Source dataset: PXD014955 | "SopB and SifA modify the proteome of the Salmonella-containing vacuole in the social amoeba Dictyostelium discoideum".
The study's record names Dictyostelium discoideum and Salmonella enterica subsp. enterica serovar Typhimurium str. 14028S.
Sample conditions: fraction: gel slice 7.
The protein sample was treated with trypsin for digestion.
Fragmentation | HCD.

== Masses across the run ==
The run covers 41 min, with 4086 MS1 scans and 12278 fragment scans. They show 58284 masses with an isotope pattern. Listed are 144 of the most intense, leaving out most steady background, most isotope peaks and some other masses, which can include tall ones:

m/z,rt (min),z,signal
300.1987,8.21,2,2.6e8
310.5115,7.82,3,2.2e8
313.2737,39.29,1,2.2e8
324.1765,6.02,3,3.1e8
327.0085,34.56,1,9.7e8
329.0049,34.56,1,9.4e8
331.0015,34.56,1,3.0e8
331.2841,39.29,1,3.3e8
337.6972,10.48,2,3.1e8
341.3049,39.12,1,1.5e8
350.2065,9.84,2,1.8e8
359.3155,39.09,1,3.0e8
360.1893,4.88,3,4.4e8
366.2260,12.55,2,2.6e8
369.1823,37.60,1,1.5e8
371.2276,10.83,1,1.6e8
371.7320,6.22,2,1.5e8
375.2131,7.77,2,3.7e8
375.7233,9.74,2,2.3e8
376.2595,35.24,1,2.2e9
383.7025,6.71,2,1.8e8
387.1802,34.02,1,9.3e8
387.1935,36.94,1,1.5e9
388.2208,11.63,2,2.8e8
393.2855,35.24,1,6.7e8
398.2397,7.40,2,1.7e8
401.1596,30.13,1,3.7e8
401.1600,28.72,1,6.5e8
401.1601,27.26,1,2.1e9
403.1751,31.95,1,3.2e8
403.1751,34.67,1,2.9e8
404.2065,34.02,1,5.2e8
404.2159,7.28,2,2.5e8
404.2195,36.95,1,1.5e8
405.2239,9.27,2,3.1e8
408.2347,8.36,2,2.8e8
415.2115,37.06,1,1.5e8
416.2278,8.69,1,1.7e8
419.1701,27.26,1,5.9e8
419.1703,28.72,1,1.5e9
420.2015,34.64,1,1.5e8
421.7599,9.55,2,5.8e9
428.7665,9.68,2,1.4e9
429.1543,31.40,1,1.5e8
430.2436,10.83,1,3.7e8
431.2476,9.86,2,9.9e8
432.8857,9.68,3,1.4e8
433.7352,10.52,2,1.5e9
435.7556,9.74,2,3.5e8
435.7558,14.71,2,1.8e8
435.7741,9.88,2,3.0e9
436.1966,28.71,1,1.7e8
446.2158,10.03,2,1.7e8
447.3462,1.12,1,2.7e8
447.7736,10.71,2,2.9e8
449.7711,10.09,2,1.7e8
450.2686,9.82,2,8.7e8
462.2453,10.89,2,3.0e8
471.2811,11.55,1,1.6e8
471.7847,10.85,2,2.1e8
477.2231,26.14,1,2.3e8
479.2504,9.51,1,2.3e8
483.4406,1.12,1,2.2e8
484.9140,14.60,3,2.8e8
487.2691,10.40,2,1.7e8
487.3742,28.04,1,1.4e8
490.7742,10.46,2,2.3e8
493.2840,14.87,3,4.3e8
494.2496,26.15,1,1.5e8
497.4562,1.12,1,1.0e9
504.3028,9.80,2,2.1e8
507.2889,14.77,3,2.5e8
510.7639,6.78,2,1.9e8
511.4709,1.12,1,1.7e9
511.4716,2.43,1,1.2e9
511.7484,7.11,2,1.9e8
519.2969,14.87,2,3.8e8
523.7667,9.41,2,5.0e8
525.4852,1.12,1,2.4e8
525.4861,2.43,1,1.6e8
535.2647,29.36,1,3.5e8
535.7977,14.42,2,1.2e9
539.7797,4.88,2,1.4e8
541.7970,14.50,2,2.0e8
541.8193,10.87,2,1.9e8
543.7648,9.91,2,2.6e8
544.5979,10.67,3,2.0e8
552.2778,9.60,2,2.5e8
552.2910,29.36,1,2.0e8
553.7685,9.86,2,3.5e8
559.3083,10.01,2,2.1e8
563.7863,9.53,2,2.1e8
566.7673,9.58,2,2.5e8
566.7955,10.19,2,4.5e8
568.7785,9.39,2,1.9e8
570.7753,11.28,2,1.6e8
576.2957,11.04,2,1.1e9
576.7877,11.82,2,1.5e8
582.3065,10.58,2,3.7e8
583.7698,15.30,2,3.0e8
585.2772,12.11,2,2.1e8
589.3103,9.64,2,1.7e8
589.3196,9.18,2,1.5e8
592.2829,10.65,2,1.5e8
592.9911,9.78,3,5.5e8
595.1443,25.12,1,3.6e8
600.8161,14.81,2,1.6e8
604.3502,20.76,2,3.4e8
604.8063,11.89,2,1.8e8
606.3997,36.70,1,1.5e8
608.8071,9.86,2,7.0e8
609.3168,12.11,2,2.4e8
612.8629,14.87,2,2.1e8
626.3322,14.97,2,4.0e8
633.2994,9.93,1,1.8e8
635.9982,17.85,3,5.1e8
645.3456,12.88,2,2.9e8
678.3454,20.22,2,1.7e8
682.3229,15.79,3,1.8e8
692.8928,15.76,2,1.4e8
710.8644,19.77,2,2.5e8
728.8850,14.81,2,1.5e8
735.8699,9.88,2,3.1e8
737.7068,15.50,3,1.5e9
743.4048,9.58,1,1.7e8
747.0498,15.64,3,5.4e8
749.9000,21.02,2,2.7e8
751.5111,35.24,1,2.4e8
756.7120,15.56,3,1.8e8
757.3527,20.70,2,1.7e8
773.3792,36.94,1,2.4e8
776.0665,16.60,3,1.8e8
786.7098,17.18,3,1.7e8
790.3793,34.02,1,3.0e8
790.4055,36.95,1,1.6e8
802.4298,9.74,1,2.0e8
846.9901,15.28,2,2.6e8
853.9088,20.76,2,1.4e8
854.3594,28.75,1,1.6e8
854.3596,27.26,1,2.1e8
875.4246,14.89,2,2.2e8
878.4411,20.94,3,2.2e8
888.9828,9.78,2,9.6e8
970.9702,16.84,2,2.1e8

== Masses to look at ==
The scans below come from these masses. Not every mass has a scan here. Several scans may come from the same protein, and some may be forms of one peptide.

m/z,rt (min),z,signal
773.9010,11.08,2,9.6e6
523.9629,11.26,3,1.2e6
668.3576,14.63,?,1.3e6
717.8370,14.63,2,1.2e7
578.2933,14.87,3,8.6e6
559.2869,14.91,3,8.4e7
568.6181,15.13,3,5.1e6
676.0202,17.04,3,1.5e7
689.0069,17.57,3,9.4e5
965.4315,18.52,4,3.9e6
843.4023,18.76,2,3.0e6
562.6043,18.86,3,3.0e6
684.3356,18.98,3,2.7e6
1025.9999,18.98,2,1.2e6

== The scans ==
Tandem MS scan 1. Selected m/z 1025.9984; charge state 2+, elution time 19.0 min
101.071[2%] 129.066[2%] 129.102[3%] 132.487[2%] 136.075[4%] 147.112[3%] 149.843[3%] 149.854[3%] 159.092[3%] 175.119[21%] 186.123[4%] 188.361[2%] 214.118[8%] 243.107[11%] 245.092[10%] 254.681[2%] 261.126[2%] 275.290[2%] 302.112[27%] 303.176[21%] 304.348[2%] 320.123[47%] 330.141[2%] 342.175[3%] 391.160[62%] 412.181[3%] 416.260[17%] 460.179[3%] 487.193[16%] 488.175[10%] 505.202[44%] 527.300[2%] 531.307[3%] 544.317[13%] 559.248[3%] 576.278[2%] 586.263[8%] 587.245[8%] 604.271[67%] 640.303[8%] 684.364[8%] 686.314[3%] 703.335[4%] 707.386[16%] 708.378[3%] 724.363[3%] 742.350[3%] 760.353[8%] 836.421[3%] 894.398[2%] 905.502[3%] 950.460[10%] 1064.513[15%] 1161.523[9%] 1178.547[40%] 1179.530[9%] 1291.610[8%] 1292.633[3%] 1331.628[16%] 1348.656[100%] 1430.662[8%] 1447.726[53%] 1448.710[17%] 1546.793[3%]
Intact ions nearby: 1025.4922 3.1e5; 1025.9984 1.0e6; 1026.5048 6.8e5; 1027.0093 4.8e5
Best hit: [Formyl]-FSGANVVGLNNNEYQIQR [tentative]; alternatively FS[Formyl]GANVVGLNNNEYQIQR [tentative]
The site of the modification is ambiguous.
From: Probable cycloartenol-C-24-methyltransferase 1 (smt1, Q54I98)
Peaks accounted for (first sequence): y11 = 1348.656; b6 = 604.271; b4 = 391.160; y12 = 1447.726; b3 = 320.123; b5 = 505.202; y9 = 1178.547; b3-H2O = 302.112; y2 = 303.176; y1 = 175.119; y3 = 416.260; y5 = 707.386; b5-H2O = 487.193; y11-NH3 = 1331.628; y8 = 1064.513; y4 = 544.317; int. GAN = 243.107; b5-NH3 = 488.175; b2-H2O = 245.092; y7 = 950.460; y9-NH3 = 1161.523; b6-H2O = 586.263; int. NV = 214.118; b6-NH3 = 587.245; b8 = 760.353; b7 = 703.335; int. NV-CO = 186.123; Imm-Y = 136.075; y6 = 836.421; y13 = 1546.793; b7-NH3 = 686.314; y12²⁺ = 724.363; b8-H2O = 742.350; int. LNN = 342.175; a6 = 576.278; int. SGAN = 330.141; y4-NH3 = 527.300; int. GA = 129.066; Imm-Q = 101.071

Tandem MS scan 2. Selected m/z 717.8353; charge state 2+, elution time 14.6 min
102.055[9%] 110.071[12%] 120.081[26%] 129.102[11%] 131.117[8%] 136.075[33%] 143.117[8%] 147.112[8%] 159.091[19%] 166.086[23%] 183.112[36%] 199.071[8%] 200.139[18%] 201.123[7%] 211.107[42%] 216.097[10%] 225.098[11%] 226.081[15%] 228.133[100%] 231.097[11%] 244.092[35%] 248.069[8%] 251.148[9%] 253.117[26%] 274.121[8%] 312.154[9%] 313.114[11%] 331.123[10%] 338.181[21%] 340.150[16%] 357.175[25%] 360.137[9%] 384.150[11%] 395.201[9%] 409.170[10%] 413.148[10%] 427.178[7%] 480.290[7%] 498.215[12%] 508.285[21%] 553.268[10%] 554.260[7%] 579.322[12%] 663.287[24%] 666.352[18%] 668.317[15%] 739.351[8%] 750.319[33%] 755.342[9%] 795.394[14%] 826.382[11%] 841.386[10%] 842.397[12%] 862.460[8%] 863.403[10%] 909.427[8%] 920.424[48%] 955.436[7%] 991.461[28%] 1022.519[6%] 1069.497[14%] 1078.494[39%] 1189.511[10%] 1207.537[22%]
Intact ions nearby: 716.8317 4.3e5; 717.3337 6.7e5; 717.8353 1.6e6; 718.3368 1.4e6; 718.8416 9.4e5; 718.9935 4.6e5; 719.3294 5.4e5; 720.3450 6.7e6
Best hit: LNESAGLSHLC[Carbamidomethyl]SF [confident]
From: Probable cycloartenol-C-24-methyltransferase 1 (smt1, Q54I98)
Peaks accounted for: b2 = 228.133; y8 = 920.424; b2-NH3 = 211.107; y10 = 1078.494; int. LS-H2O = 183.112; int. NE = 244.092; y6 = 750.319; y9 = 991.461; Imm-F = 120.081; y2 = 253.117; b3 = 357.175; y5 = 663.287; y1 = 166.086; y11 = 1207.537; int. LSH = 338.181; a2 = 200.139; b3-NH3 = 340.150; b7-NH3 = 668.317; int. NE-H2O = 226.081; Imm-H = 110.071; b5-NH3 = 498.215; int. SH = 225.098; int. NES-H2O = 313.114; int. SAG = 216.097; y3 = 413.148; y7 = 863.403; int. NES = 331.123; int. GLSH = 395.201; int. HL = 251.148; Imm-E = 102.055; int. LC[Carbamidomethyl] = 274.121; int. C[Carbamidomethyl]S = 248.069; b4-NH3 = 427.178; int. LS = 201.123; b10 = 1022.519

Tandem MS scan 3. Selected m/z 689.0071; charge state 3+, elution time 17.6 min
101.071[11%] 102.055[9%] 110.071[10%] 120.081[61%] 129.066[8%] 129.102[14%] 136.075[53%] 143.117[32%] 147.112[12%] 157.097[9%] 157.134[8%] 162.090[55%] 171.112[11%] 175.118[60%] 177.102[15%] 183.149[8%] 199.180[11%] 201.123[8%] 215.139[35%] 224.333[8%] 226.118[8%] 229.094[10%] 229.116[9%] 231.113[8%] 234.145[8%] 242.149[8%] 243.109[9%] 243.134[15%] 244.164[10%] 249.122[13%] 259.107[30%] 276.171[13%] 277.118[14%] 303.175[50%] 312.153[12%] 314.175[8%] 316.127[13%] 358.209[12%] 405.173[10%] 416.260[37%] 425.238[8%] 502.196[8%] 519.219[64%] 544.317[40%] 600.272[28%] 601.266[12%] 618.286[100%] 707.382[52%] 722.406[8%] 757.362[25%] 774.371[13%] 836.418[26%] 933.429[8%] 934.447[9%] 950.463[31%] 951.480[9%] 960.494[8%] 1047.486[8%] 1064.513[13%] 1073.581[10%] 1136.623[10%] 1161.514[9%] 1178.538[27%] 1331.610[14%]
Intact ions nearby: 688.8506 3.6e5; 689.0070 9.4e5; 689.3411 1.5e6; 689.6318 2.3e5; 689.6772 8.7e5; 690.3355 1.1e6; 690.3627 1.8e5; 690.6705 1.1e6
Best hit: [Acetyl]-FSGANVVGLNNNEYQIQR [leaning]
From: Probable cycloartenol-C-24-methyltransferase 1 (smt1, Q54I98), if the peptide is right
Peaks accounted for: b6 = 618.286; b5 = 519.219; Imm-F = 120.081; y1 = 175.118; a1 = 162.090; Imm-Y = 136.075; y5 = 707.382; y2 = 303.175; y4 = 544.317; y3 = 416.260; int. GL-CO = 143.117; y7 = 950.463; b2-H2O = 259.107; b6-H2O = 600.272; y9 = 1178.538; y6 = 836.418; b8-NH3 = 757.362; b2 = 277.118; int. VG-CO = 129.102; y11-NH3 = 1331.610; y8 = 1064.513; b3-H2O = 316.127; b8 = 774.371; a2 = 249.122; b6-NH3 = 601.266; Imm-Q = 101.071; int. GL = 171.112; int. NN = 229.094; b4 = 405.173; int. GAN = 243.109; Imm-E = 102.055; y9-NH3 = 1161.514; int. VG = 157.097; int. GA = 129.066; y7-NH3 = 933.429; y8-NH3 = 1047.486; b5-NH3 = 502.196; int. QI = 242.149

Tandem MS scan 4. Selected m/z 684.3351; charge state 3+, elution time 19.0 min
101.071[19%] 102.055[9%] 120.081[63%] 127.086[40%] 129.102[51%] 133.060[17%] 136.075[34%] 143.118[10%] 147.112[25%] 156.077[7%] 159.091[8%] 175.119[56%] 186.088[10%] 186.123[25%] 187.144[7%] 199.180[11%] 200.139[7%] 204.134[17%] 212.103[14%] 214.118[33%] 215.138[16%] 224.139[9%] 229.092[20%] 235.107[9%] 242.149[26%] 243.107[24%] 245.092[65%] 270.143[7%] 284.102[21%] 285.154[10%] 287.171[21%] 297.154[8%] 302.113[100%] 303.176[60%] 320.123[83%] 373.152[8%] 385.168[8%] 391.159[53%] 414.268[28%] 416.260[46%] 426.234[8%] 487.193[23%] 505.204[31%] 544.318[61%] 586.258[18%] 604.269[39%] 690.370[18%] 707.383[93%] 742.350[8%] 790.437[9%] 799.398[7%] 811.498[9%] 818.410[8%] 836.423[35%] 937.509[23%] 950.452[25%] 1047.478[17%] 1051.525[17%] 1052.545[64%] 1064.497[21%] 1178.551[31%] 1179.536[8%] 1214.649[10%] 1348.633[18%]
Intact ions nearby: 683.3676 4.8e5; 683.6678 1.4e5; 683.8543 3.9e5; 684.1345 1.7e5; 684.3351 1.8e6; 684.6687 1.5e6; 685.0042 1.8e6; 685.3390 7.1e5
Best hit: [Formyl]-FSGANVVGLNNNEYQIQR [fairly confident]
From: Probable cycloartenol-C-24-methyltransferase 1 (smt1, Q54I98)
Peaks accounted for: b3-H2O = 302.113; y5 = 707.383; b3 = 320.123; b2-H2O = 245.092; Imm-F = 120.081; y4 = 544.318; y2 = 303.176; y1 = 175.119; b4 = 391.159; y3 = 416.260; b6 = 604.269; y6 = 836.423; Imm-Y = 136.075; int. NV = 214.118; b5 = 505.204; y9 = 1178.551; int. QI = 242.149; int. NV-CO = 186.123; int. GAN = 243.107; b5-H2O = 487.193; int. NN = 229.092; Imm-Q = 101.071; b6-H2O = 586.258; y8-NH3 = 1047.478; int. ANV = 285.154; int. AN = 186.088; Imm-E = 102.055; a2 = 235.107; b8-H2O = 742.350; b4-H2O = 373.152; y6-H2O = 818.410

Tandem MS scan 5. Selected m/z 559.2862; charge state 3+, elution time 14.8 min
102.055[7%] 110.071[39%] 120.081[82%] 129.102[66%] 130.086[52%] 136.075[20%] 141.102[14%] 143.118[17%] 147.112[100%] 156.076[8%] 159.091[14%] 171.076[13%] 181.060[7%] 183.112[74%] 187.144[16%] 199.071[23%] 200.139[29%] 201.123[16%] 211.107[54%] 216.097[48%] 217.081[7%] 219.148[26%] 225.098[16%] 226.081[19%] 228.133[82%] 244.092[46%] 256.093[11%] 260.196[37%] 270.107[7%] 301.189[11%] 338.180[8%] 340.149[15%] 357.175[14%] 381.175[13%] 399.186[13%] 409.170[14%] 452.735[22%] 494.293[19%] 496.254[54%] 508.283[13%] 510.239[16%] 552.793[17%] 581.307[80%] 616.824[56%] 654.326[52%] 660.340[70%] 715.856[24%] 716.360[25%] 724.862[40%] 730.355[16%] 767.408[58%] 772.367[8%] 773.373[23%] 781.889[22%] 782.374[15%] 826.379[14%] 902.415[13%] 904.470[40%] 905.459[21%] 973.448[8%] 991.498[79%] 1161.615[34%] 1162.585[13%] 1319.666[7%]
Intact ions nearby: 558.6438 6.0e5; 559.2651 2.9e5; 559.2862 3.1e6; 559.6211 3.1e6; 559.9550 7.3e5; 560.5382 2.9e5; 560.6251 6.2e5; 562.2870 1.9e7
Relative to scan 2, the neutral mass is about 241.18 Da heavier. The peaks in common include that scan's b2 and b3. Shifted by that mass: that scan's y2 to 494.293 (y4 here), y3 to 654.326 (y5 here), y5 to 904.470 (y7 here), y6 to 991.498 (y8 here), y8 to 1161.615 (y10 here).
Best hit: LNESAGLSHLC[Carbamidomethyl]SFIK [confident]
From: Probable cycloartenol-C-24-methyltransferase 1 (smt1, Q54I98)
Peaks accounted for: y1 = 147.112; Imm-F = 120.081; b2 = 228.133; y10²⁺ = 581.307; y8 = 991.498; int. LS-H2O = 183.112; y12²⁺ = 660.340; y1-H2O = 129.102; y6 = 767.408; y11²⁺ = 616.824; b2-NH3 = 211.107; y8²⁺ = 496.254; y5 = 654.326; y1-NH3 = 130.086; int. SAG = 216.097; int. NE = 244.092; y13²⁺ = 724.862; y7 = 904.470; Imm-H = 110.071; y2 = 260.196; y10 = 1161.615; a2 = 200.139; y13-H2O²⁺ isotope = 716.360; y13-H2O²⁺ = 715.856; int. ES-H2O = 199.071; y14-NH3²⁺ = 773.373; y14²⁺ = 781.889; y7²⁺ = 452.735; int. NE-H2O = 226.081; y4 = 494.293; y9²⁺ = 552.793; int. SH = 225.098; int. LS = 201.123; b3-NH3 = 340.149; b3 = 357.175; int. LSH = 338.180; y12 = 1319.666; int. ES = 217.081; Imm-E = 102.055

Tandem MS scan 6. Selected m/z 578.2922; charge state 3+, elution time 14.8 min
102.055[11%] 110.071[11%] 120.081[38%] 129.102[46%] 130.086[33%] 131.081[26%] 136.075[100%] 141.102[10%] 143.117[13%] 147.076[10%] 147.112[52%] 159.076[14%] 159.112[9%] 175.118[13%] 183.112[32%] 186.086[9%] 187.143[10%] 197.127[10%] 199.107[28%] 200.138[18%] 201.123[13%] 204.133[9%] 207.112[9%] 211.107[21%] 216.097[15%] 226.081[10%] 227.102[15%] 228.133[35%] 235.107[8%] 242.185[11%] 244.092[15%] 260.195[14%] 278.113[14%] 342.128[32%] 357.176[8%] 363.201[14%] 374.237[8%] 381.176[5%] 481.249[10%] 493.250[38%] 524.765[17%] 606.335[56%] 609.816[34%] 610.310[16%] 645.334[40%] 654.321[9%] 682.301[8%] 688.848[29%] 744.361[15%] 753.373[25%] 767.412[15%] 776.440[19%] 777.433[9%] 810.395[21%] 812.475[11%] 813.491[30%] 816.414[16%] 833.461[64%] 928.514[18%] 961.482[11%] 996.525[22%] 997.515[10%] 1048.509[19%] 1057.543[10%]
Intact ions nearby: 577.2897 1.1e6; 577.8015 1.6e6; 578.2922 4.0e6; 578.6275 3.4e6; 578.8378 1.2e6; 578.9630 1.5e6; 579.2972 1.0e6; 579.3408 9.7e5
Against scan 5, this peptide measures about 57.02 Da heavier. Recurring here: scan 5's b2, b3, y1, y2, y5 and y6. Shifted by that mass, divided by the ion's charge: scan 5's y7 to 961.482, y7²⁺ to 481.249, y8 to 1048.509, y8²⁺ to 524.765, y10²⁺ to 609.816.
Best hit: LNESAGLSH[Carbamidomethyl]LC[Carbamidomethyl]SFIK [fairly confident]
From: Probable cycloartenol-C-24-methyltransferase 1 (smt1, Q54I98)
Peaks accounted for: y1 = 147.112; y1-H2O = 129.102; y11²⁺ = 645.334; Imm-F = 120.081; b2 = 228.133; y10²⁺ = 609.816; y1-NH3 = 130.086; y12²⁺ = 688.848; y13²⁺ = 753.373; b2-NH3 = 211.107; y14²⁺ = 810.395; y8 = 1048.509; a2 = 200.138; y8²⁺ = 524.765; y6 = 767.412; y13-H2O²⁺ = 744.361; int. SAG = 216.097; y2 = 260.195; Imm-H = 110.071; y2-H2O = 242.185; Imm-E = 102.055; y7 = 961.482; y7²⁺ = 481.249; y5 = 654.321; y3²⁺ = 204.133; b3 = 357.176

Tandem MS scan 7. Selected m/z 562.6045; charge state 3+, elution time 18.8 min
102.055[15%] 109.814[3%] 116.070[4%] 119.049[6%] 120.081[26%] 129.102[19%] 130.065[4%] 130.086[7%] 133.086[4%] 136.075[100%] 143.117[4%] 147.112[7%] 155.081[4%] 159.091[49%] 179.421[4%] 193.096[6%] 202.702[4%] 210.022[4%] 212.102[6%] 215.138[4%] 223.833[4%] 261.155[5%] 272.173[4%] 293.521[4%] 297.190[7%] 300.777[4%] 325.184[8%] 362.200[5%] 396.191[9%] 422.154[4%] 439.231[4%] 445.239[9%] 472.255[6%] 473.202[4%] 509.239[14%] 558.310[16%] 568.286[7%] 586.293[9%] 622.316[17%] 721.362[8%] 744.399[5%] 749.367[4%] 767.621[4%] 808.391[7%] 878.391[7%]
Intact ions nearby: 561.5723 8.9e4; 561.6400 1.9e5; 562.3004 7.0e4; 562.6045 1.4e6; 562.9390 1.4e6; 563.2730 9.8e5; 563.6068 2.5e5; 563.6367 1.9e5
Best hit: PGGLFGGYEWIM[Oxidation]TNK [confident]
From: Probable cycloartenol-C-24-methyltransferase 1 (smt1, Q54I98)
Peaks accounted for: Imm-Y = 136.075; Imm-W = 159.091; Imm-F = 120.081; y1-H2O = 129.102; y5 = 622.316; Imm-E = 102.055; y4 = 509.239; y6-NH3²⁺ = 396.191; y4-CH4SO = 445.239; b7 = 586.293; a8 = 721.362; b4 = 325.184; b9 = 878.391; a4 = 297.190; y1 = 147.112; y6 = 808.391; y1-NH3 = 130.086; b7-H2O = 568.286; b5 = 472.255; b3 = 212.102; y2 = 261.155; y3 = 362.200; y6-CH4SO = 744.399; b8 = 749.367; b2 = 155.081

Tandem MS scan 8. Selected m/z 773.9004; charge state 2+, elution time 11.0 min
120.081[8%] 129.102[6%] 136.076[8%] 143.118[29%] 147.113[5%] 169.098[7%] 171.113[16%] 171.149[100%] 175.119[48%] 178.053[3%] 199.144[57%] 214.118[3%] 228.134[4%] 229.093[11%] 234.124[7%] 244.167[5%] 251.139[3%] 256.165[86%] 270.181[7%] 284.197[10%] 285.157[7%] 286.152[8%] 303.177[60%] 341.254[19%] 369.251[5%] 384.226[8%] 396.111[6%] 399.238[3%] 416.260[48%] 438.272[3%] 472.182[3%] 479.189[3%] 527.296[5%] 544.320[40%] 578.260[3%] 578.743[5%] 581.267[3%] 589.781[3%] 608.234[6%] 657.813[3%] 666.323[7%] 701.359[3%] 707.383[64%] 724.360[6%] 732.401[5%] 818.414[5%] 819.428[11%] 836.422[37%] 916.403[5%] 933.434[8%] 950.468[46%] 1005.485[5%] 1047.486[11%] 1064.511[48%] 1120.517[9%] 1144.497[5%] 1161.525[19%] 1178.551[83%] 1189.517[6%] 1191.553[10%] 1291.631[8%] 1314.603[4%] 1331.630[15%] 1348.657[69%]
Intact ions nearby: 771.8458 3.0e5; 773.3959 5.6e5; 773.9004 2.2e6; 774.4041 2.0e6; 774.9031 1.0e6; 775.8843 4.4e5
Against scan 4, the neutral mass is about 504.20 Da lighter. The peaks in common include scan 4's y1, y2, y3, y4, y5, y6 and y9.
Best hit: VVGLNNNEYQIQR [confident]
From: Probable cycloartenol-C-24-methyltransferase 1 (smt1, Q54I98)
Peaks accounted for: a2 = 171.149; b3 = 256.165; y9 = 1178.551; y11 = 1348.657; y5 = 707.383; y2 = 303.177; b2 = 199.144; y3 = 416.260; y1 = 175.119; y8 = 1064.511; y7 = 950.468; y4 = 544.320; y6 = 836.422; int. GL-CO = 143.118; a4 = 341.254; y9-NH3 = 1161.525; int. GL = 171.113; y11-NH3 = 1331.630; y8-NH3 = 1047.486; int. NN = 229.093; y7-NH3 = 933.434; Imm-Y = 136.076; y10 = 1291.631; y2-NH3 = 286.152; int. VGLN = 384.226; int. VGL = 270.181; int. GLN = 285.157; y11-NH3²⁺ = 666.323; y12²⁺ = 724.360; b4 = 369.251; y6-H2O = 818.414; y4-NH3 = 527.296; int. LN = 228.134; y9-NH3²⁺ = 581.267; y9²⁺ = 589.781; y3-NH3 = 399.238

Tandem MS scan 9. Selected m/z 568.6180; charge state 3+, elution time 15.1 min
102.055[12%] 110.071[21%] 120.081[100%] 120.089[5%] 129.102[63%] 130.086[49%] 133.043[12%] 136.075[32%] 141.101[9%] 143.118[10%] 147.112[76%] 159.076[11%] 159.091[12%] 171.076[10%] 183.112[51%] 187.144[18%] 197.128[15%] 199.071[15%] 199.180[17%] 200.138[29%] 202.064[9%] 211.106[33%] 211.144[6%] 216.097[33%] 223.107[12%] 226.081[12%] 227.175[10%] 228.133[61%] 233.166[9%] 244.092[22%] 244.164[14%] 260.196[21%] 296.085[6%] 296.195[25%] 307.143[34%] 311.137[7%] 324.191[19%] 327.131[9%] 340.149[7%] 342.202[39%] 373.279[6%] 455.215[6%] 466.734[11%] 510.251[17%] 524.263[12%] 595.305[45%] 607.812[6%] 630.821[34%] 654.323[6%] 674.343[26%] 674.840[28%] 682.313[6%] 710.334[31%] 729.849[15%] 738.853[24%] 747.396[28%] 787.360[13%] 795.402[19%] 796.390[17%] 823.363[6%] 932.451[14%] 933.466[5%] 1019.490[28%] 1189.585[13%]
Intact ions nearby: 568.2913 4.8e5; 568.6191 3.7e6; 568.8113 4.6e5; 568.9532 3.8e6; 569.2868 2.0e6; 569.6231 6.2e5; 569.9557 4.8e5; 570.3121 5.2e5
Against scan 5, the neutral mass is about 28.00 Da heavier. Shared peaks include that scan's b2, y1 and y2. Moved by the same mass, divided by the ion's charge: that scan's y5 to 682.313, y6 to 795.402, y7 to 932.451, y7²⁺ to 466.734, y8 to 1019.490.
Best hit: LNESAGLSHLC[Carbamidomethyl]S[Formyl]FIK [fairly confident]
From: Probable cycloartenol-C-24-methyltransferase 1 (smt1, Q54I98)
Peaks accounted for: Imm-F = 120.081; y1 = 147.112; y1-H2O = 129.102; b2 = 228.133; y1-NH3 = 130.086; y10²⁺ = 595.305; y11²⁺ = 630.821; int. SAG = 216.097; b2-NH3 = 211.106; a2 = 200.138; y8 = 1019.490; y12²⁺ isotope = 674.840; y12²⁺ = 674.343; y13²⁺ = 738.853; int. NE = 244.092; Imm-H = 110.071; y2 = 260.196; y6 = 795.402; y8²⁺ = 510.251; y13-H2O²⁺ = 729.849; y7 = 932.451; y14-NH3²⁺ = 787.360; y10 = 1189.585; Imm-E = 102.055; Imm-C(cam) = 133.043; int. NE-H2O = 226.081; int. SA = 159.076; y7²⁺ = 466.734; b3-NH3 = 340.149; y5 = 682.313

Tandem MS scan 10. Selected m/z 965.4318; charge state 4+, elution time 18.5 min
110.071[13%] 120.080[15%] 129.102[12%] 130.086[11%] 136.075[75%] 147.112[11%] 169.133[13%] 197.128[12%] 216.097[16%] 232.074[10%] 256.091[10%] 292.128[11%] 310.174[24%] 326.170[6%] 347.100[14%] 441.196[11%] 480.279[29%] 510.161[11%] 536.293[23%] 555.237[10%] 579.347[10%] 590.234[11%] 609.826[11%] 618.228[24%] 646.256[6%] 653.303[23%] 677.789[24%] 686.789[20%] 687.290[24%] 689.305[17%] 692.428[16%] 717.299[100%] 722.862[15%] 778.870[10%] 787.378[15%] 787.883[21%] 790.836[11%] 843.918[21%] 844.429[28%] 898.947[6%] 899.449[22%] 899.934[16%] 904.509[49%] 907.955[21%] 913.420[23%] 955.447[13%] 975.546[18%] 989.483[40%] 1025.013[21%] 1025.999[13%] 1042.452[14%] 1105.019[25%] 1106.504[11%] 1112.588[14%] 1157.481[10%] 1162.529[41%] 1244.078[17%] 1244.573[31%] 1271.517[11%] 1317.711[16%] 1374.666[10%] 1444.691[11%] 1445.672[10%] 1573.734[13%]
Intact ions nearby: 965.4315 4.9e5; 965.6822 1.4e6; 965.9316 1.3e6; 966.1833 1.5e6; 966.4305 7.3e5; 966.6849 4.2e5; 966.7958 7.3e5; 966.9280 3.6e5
Best hit: ADFM[Oxidation]HVPVEDNTYDC[Carbamidomethyl]AYQIEATC[Carbamidomethyl]HAPDLVGLYK [confident]
From: Probable cycloartenol-C-24-methyltransferase 1 (smt1, Q54I98)
Peaks accounted for: b6 = 717.299; Imm-Y = 136.075; y8 = 904.509; y20²⁺ = 1162.529; y17²⁺ = 989.483; y21²⁺ isotope = 1244.573; y4 = 480.279; y19²⁺ = 1105.019; b12-H2O²⁺ = 677.789; y2 = 310.174; b5 = 618.228; b12²⁺ isotope = 687.290; b8 = 913.420; b6-CH4SO = 653.303; y16-NH3²⁺ = 899.449; y18²⁺ = 1025.013; y15²⁺ = 843.918; y14²⁺ isotope = 787.883; y16²⁺ = 907.955; b12²⁺ = 686.789; y9 = 975.546; a6 = 689.305; y21²⁺ = 1244.078; y6 = 692.428; int. NT = 216.097; y13²⁺ = 722.862; Imm-F = 120.080; y14²⁺ = 787.378; int. DC[Carbamidomethyl]A = 347.100; b9 = 1042.452; y10 = 1112.588; int. VP-CO = 169.133; Imm-H = 110.071; int. VP = 197.128; y1-H2O = 129.102; int. YDC[Carbamidomethyl]A = 510.161; a5 = 590.234; y1 = 147.112; int. YQ = 292.128; y1-NH3 = 130.086; b11 = 1271.517; int. PVED = 441.196; y14-NH3²⁺ = 778.870; b10 = 1157.481; y5 = 579.347; int. C[Carbamidomethyl]A = 232.074; int. PVEDN = 555.237; int. PVE = 326.170; y16-H2O²⁺ = 898.947

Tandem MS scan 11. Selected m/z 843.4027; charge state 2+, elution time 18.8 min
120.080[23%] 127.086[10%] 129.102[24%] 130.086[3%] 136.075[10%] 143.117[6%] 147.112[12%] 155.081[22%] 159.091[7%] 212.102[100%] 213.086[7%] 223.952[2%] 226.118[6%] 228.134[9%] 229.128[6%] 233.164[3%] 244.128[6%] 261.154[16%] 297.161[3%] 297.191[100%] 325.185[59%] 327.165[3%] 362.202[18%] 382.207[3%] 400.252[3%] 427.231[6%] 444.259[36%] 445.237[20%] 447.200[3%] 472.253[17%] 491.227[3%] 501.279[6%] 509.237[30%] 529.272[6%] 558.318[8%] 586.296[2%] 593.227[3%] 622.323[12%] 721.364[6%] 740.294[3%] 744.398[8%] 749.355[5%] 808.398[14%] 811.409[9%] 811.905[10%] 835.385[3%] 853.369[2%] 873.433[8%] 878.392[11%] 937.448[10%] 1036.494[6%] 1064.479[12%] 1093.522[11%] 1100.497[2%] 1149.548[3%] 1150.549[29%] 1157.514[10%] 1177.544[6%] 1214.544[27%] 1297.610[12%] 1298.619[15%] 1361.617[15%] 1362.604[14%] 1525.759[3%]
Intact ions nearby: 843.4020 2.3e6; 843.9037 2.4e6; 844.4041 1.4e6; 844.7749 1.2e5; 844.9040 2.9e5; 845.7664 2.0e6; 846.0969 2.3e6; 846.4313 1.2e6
Same neutral mass as scan 7, at another charge and at about the same time. Recurring here: that scan's b8, b9, y1, y2, y3, y4, y5 and y6.
Best hit: PGGLFGGYEWIM[Oxidation]TNK [confident]
From: Probable cycloartenol-C-24-methyltransferase 1 (smt1, Q54I98)
Peaks accounted for: b3 = 212.102; a4 = 297.191; b4 = 325.185; a5 = 444.259; y4 = 509.237; y10-CH4SO = 1150.549; y10 = 1214.544; y1-H2O = 129.102; Imm-F = 120.080; b2 = 155.081; y4-CH4SO = 445.237; y3 = 362.202; b5 = 472.253; y2 = 261.154; y11 = 1361.617; y11-CH4SO isotope = 1298.619; y6 = 808.398; y11-CH4SO = 1297.610; b10 = 1064.479; y1 = 147.112; y5 = 622.323; b9 = 878.392; y9-CH4SO = 1093.522; Imm-Y = 136.075; a2 = 127.086; y7 = 937.448; y9 = 1157.514; int. GGL = 228.134; y5-CH4SO = 558.318; y6-CH4SO = 744.398; Imm-W = 159.091; b6 = 529.272; a6 = 501.279; a8 = 721.364; y2-NH3 = 244.128; b8 = 749.355; y1-NH3 = 130.086; y4-H2O = 491.227; int. WIM[Oxidation] = 447.200; b7 = 586.296; y8 = 1100.497

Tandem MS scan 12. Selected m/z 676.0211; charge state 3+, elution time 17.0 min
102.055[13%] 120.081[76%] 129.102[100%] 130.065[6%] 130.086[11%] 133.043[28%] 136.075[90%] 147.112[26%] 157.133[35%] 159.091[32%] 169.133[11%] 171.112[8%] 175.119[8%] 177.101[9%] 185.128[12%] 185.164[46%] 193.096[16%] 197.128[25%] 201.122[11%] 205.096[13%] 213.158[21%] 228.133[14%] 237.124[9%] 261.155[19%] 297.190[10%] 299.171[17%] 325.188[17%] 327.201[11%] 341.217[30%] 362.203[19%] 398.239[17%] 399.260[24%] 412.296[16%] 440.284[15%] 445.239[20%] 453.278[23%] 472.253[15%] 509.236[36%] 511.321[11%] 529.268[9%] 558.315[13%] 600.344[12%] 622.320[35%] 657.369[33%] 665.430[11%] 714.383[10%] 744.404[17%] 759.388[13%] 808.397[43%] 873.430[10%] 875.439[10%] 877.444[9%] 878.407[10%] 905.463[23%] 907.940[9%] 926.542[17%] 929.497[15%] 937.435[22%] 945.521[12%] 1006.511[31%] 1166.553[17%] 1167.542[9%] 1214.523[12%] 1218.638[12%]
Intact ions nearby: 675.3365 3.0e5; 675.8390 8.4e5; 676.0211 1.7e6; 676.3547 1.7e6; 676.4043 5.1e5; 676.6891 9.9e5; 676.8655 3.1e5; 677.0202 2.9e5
Relative to scan 7, this peptide measures about 340.25 Da heavier. Recurring here: scan 7's y1, y2, y3, y4, y5 and y6. Shifted by that mass: scan 7's b4 to 665.430 (b7 here), b7 to 926.542 (b10 here), b9 to 1218.638 (b12 here).
Best hit: IVKPGGLFGGYEWIM[Oxidation]TNK [confident]
From: Probable cycloartenol-C-24-methyltransferase 1 (smt1, Q54I98)
Peaks accounted for: y1-H2O = 129.102; Imm-Y = 136.075; Imm-F = 120.081; a2 = 185.164; y6 = 808.397; y4 = 509.236; y5 = 622.320; Imm-W = 159.091; y1 = 147.112; y7 = 937.435; b2 = 213.158; y4-CH4SO = 445.239; y2 = 261.155; y3 = 362.203; y6-CH4SO = 744.404; b8-NH3²⁺ = 398.239; int. PGGL = 325.188; b10 = 926.542; int. PGGLF = 472.253; int. GGL = 228.133; Imm-E = 102.055; b12 = 1218.638; y1-NH3 = 130.086; b7 = 665.430

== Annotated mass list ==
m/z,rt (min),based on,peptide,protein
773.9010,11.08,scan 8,VVGLNNNEYQIQR,smt1
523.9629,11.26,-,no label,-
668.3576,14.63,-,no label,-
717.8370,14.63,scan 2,LNESAGLSHLC[Carbamidomethyl]SF,smt1
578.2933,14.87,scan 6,LNESAGLSH[Carbamidomethyl]LC[Carbamidomethyl]SFIK,smt1
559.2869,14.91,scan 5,LNESAGLSHLC[Carbamidomethyl]SFIK,smt1
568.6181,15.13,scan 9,LNESAGLSHLC[Carbamidomethyl]S[Formyl]FIK,smt1
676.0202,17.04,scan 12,IVKPGGLFGGYEWIM[Oxidation]TNK,smt1
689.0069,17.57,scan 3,[Acetyl]-FSGANVVGLNNNEYQIQR (uncertain),"smt1, if the peptide is right"
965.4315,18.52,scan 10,ADFM[Oxidation]HVPVEDNTYDC[Carbamidomethyl]AYQIEATC[Carbamidomethyl]HAPDLVGLYK,smt1
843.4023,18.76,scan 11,PGGLFGGYEWIM[Oxidation]TNK,smt1
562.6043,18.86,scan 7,PGGLFGGYEWIM[Oxidation]TNK,smt1
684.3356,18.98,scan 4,[Formyl]-FSGANVVGLNNNEYQIQR,smt1
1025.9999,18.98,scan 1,[Formyl]-FSGANVVGLNNNEYQIQR (site uncertain),smt1

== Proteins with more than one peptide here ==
- Scans 1, 2, 4, 5, 6, 7, 8, 9, 10, 11 and 12: 7 peptides of Probable cycloartenol-C-24-methyltransferase 1 (smt1, Q54I98). These scans cover residues 132-149, 153-200 and 205-222 of its 354 residues. Scan 3 may belong here too.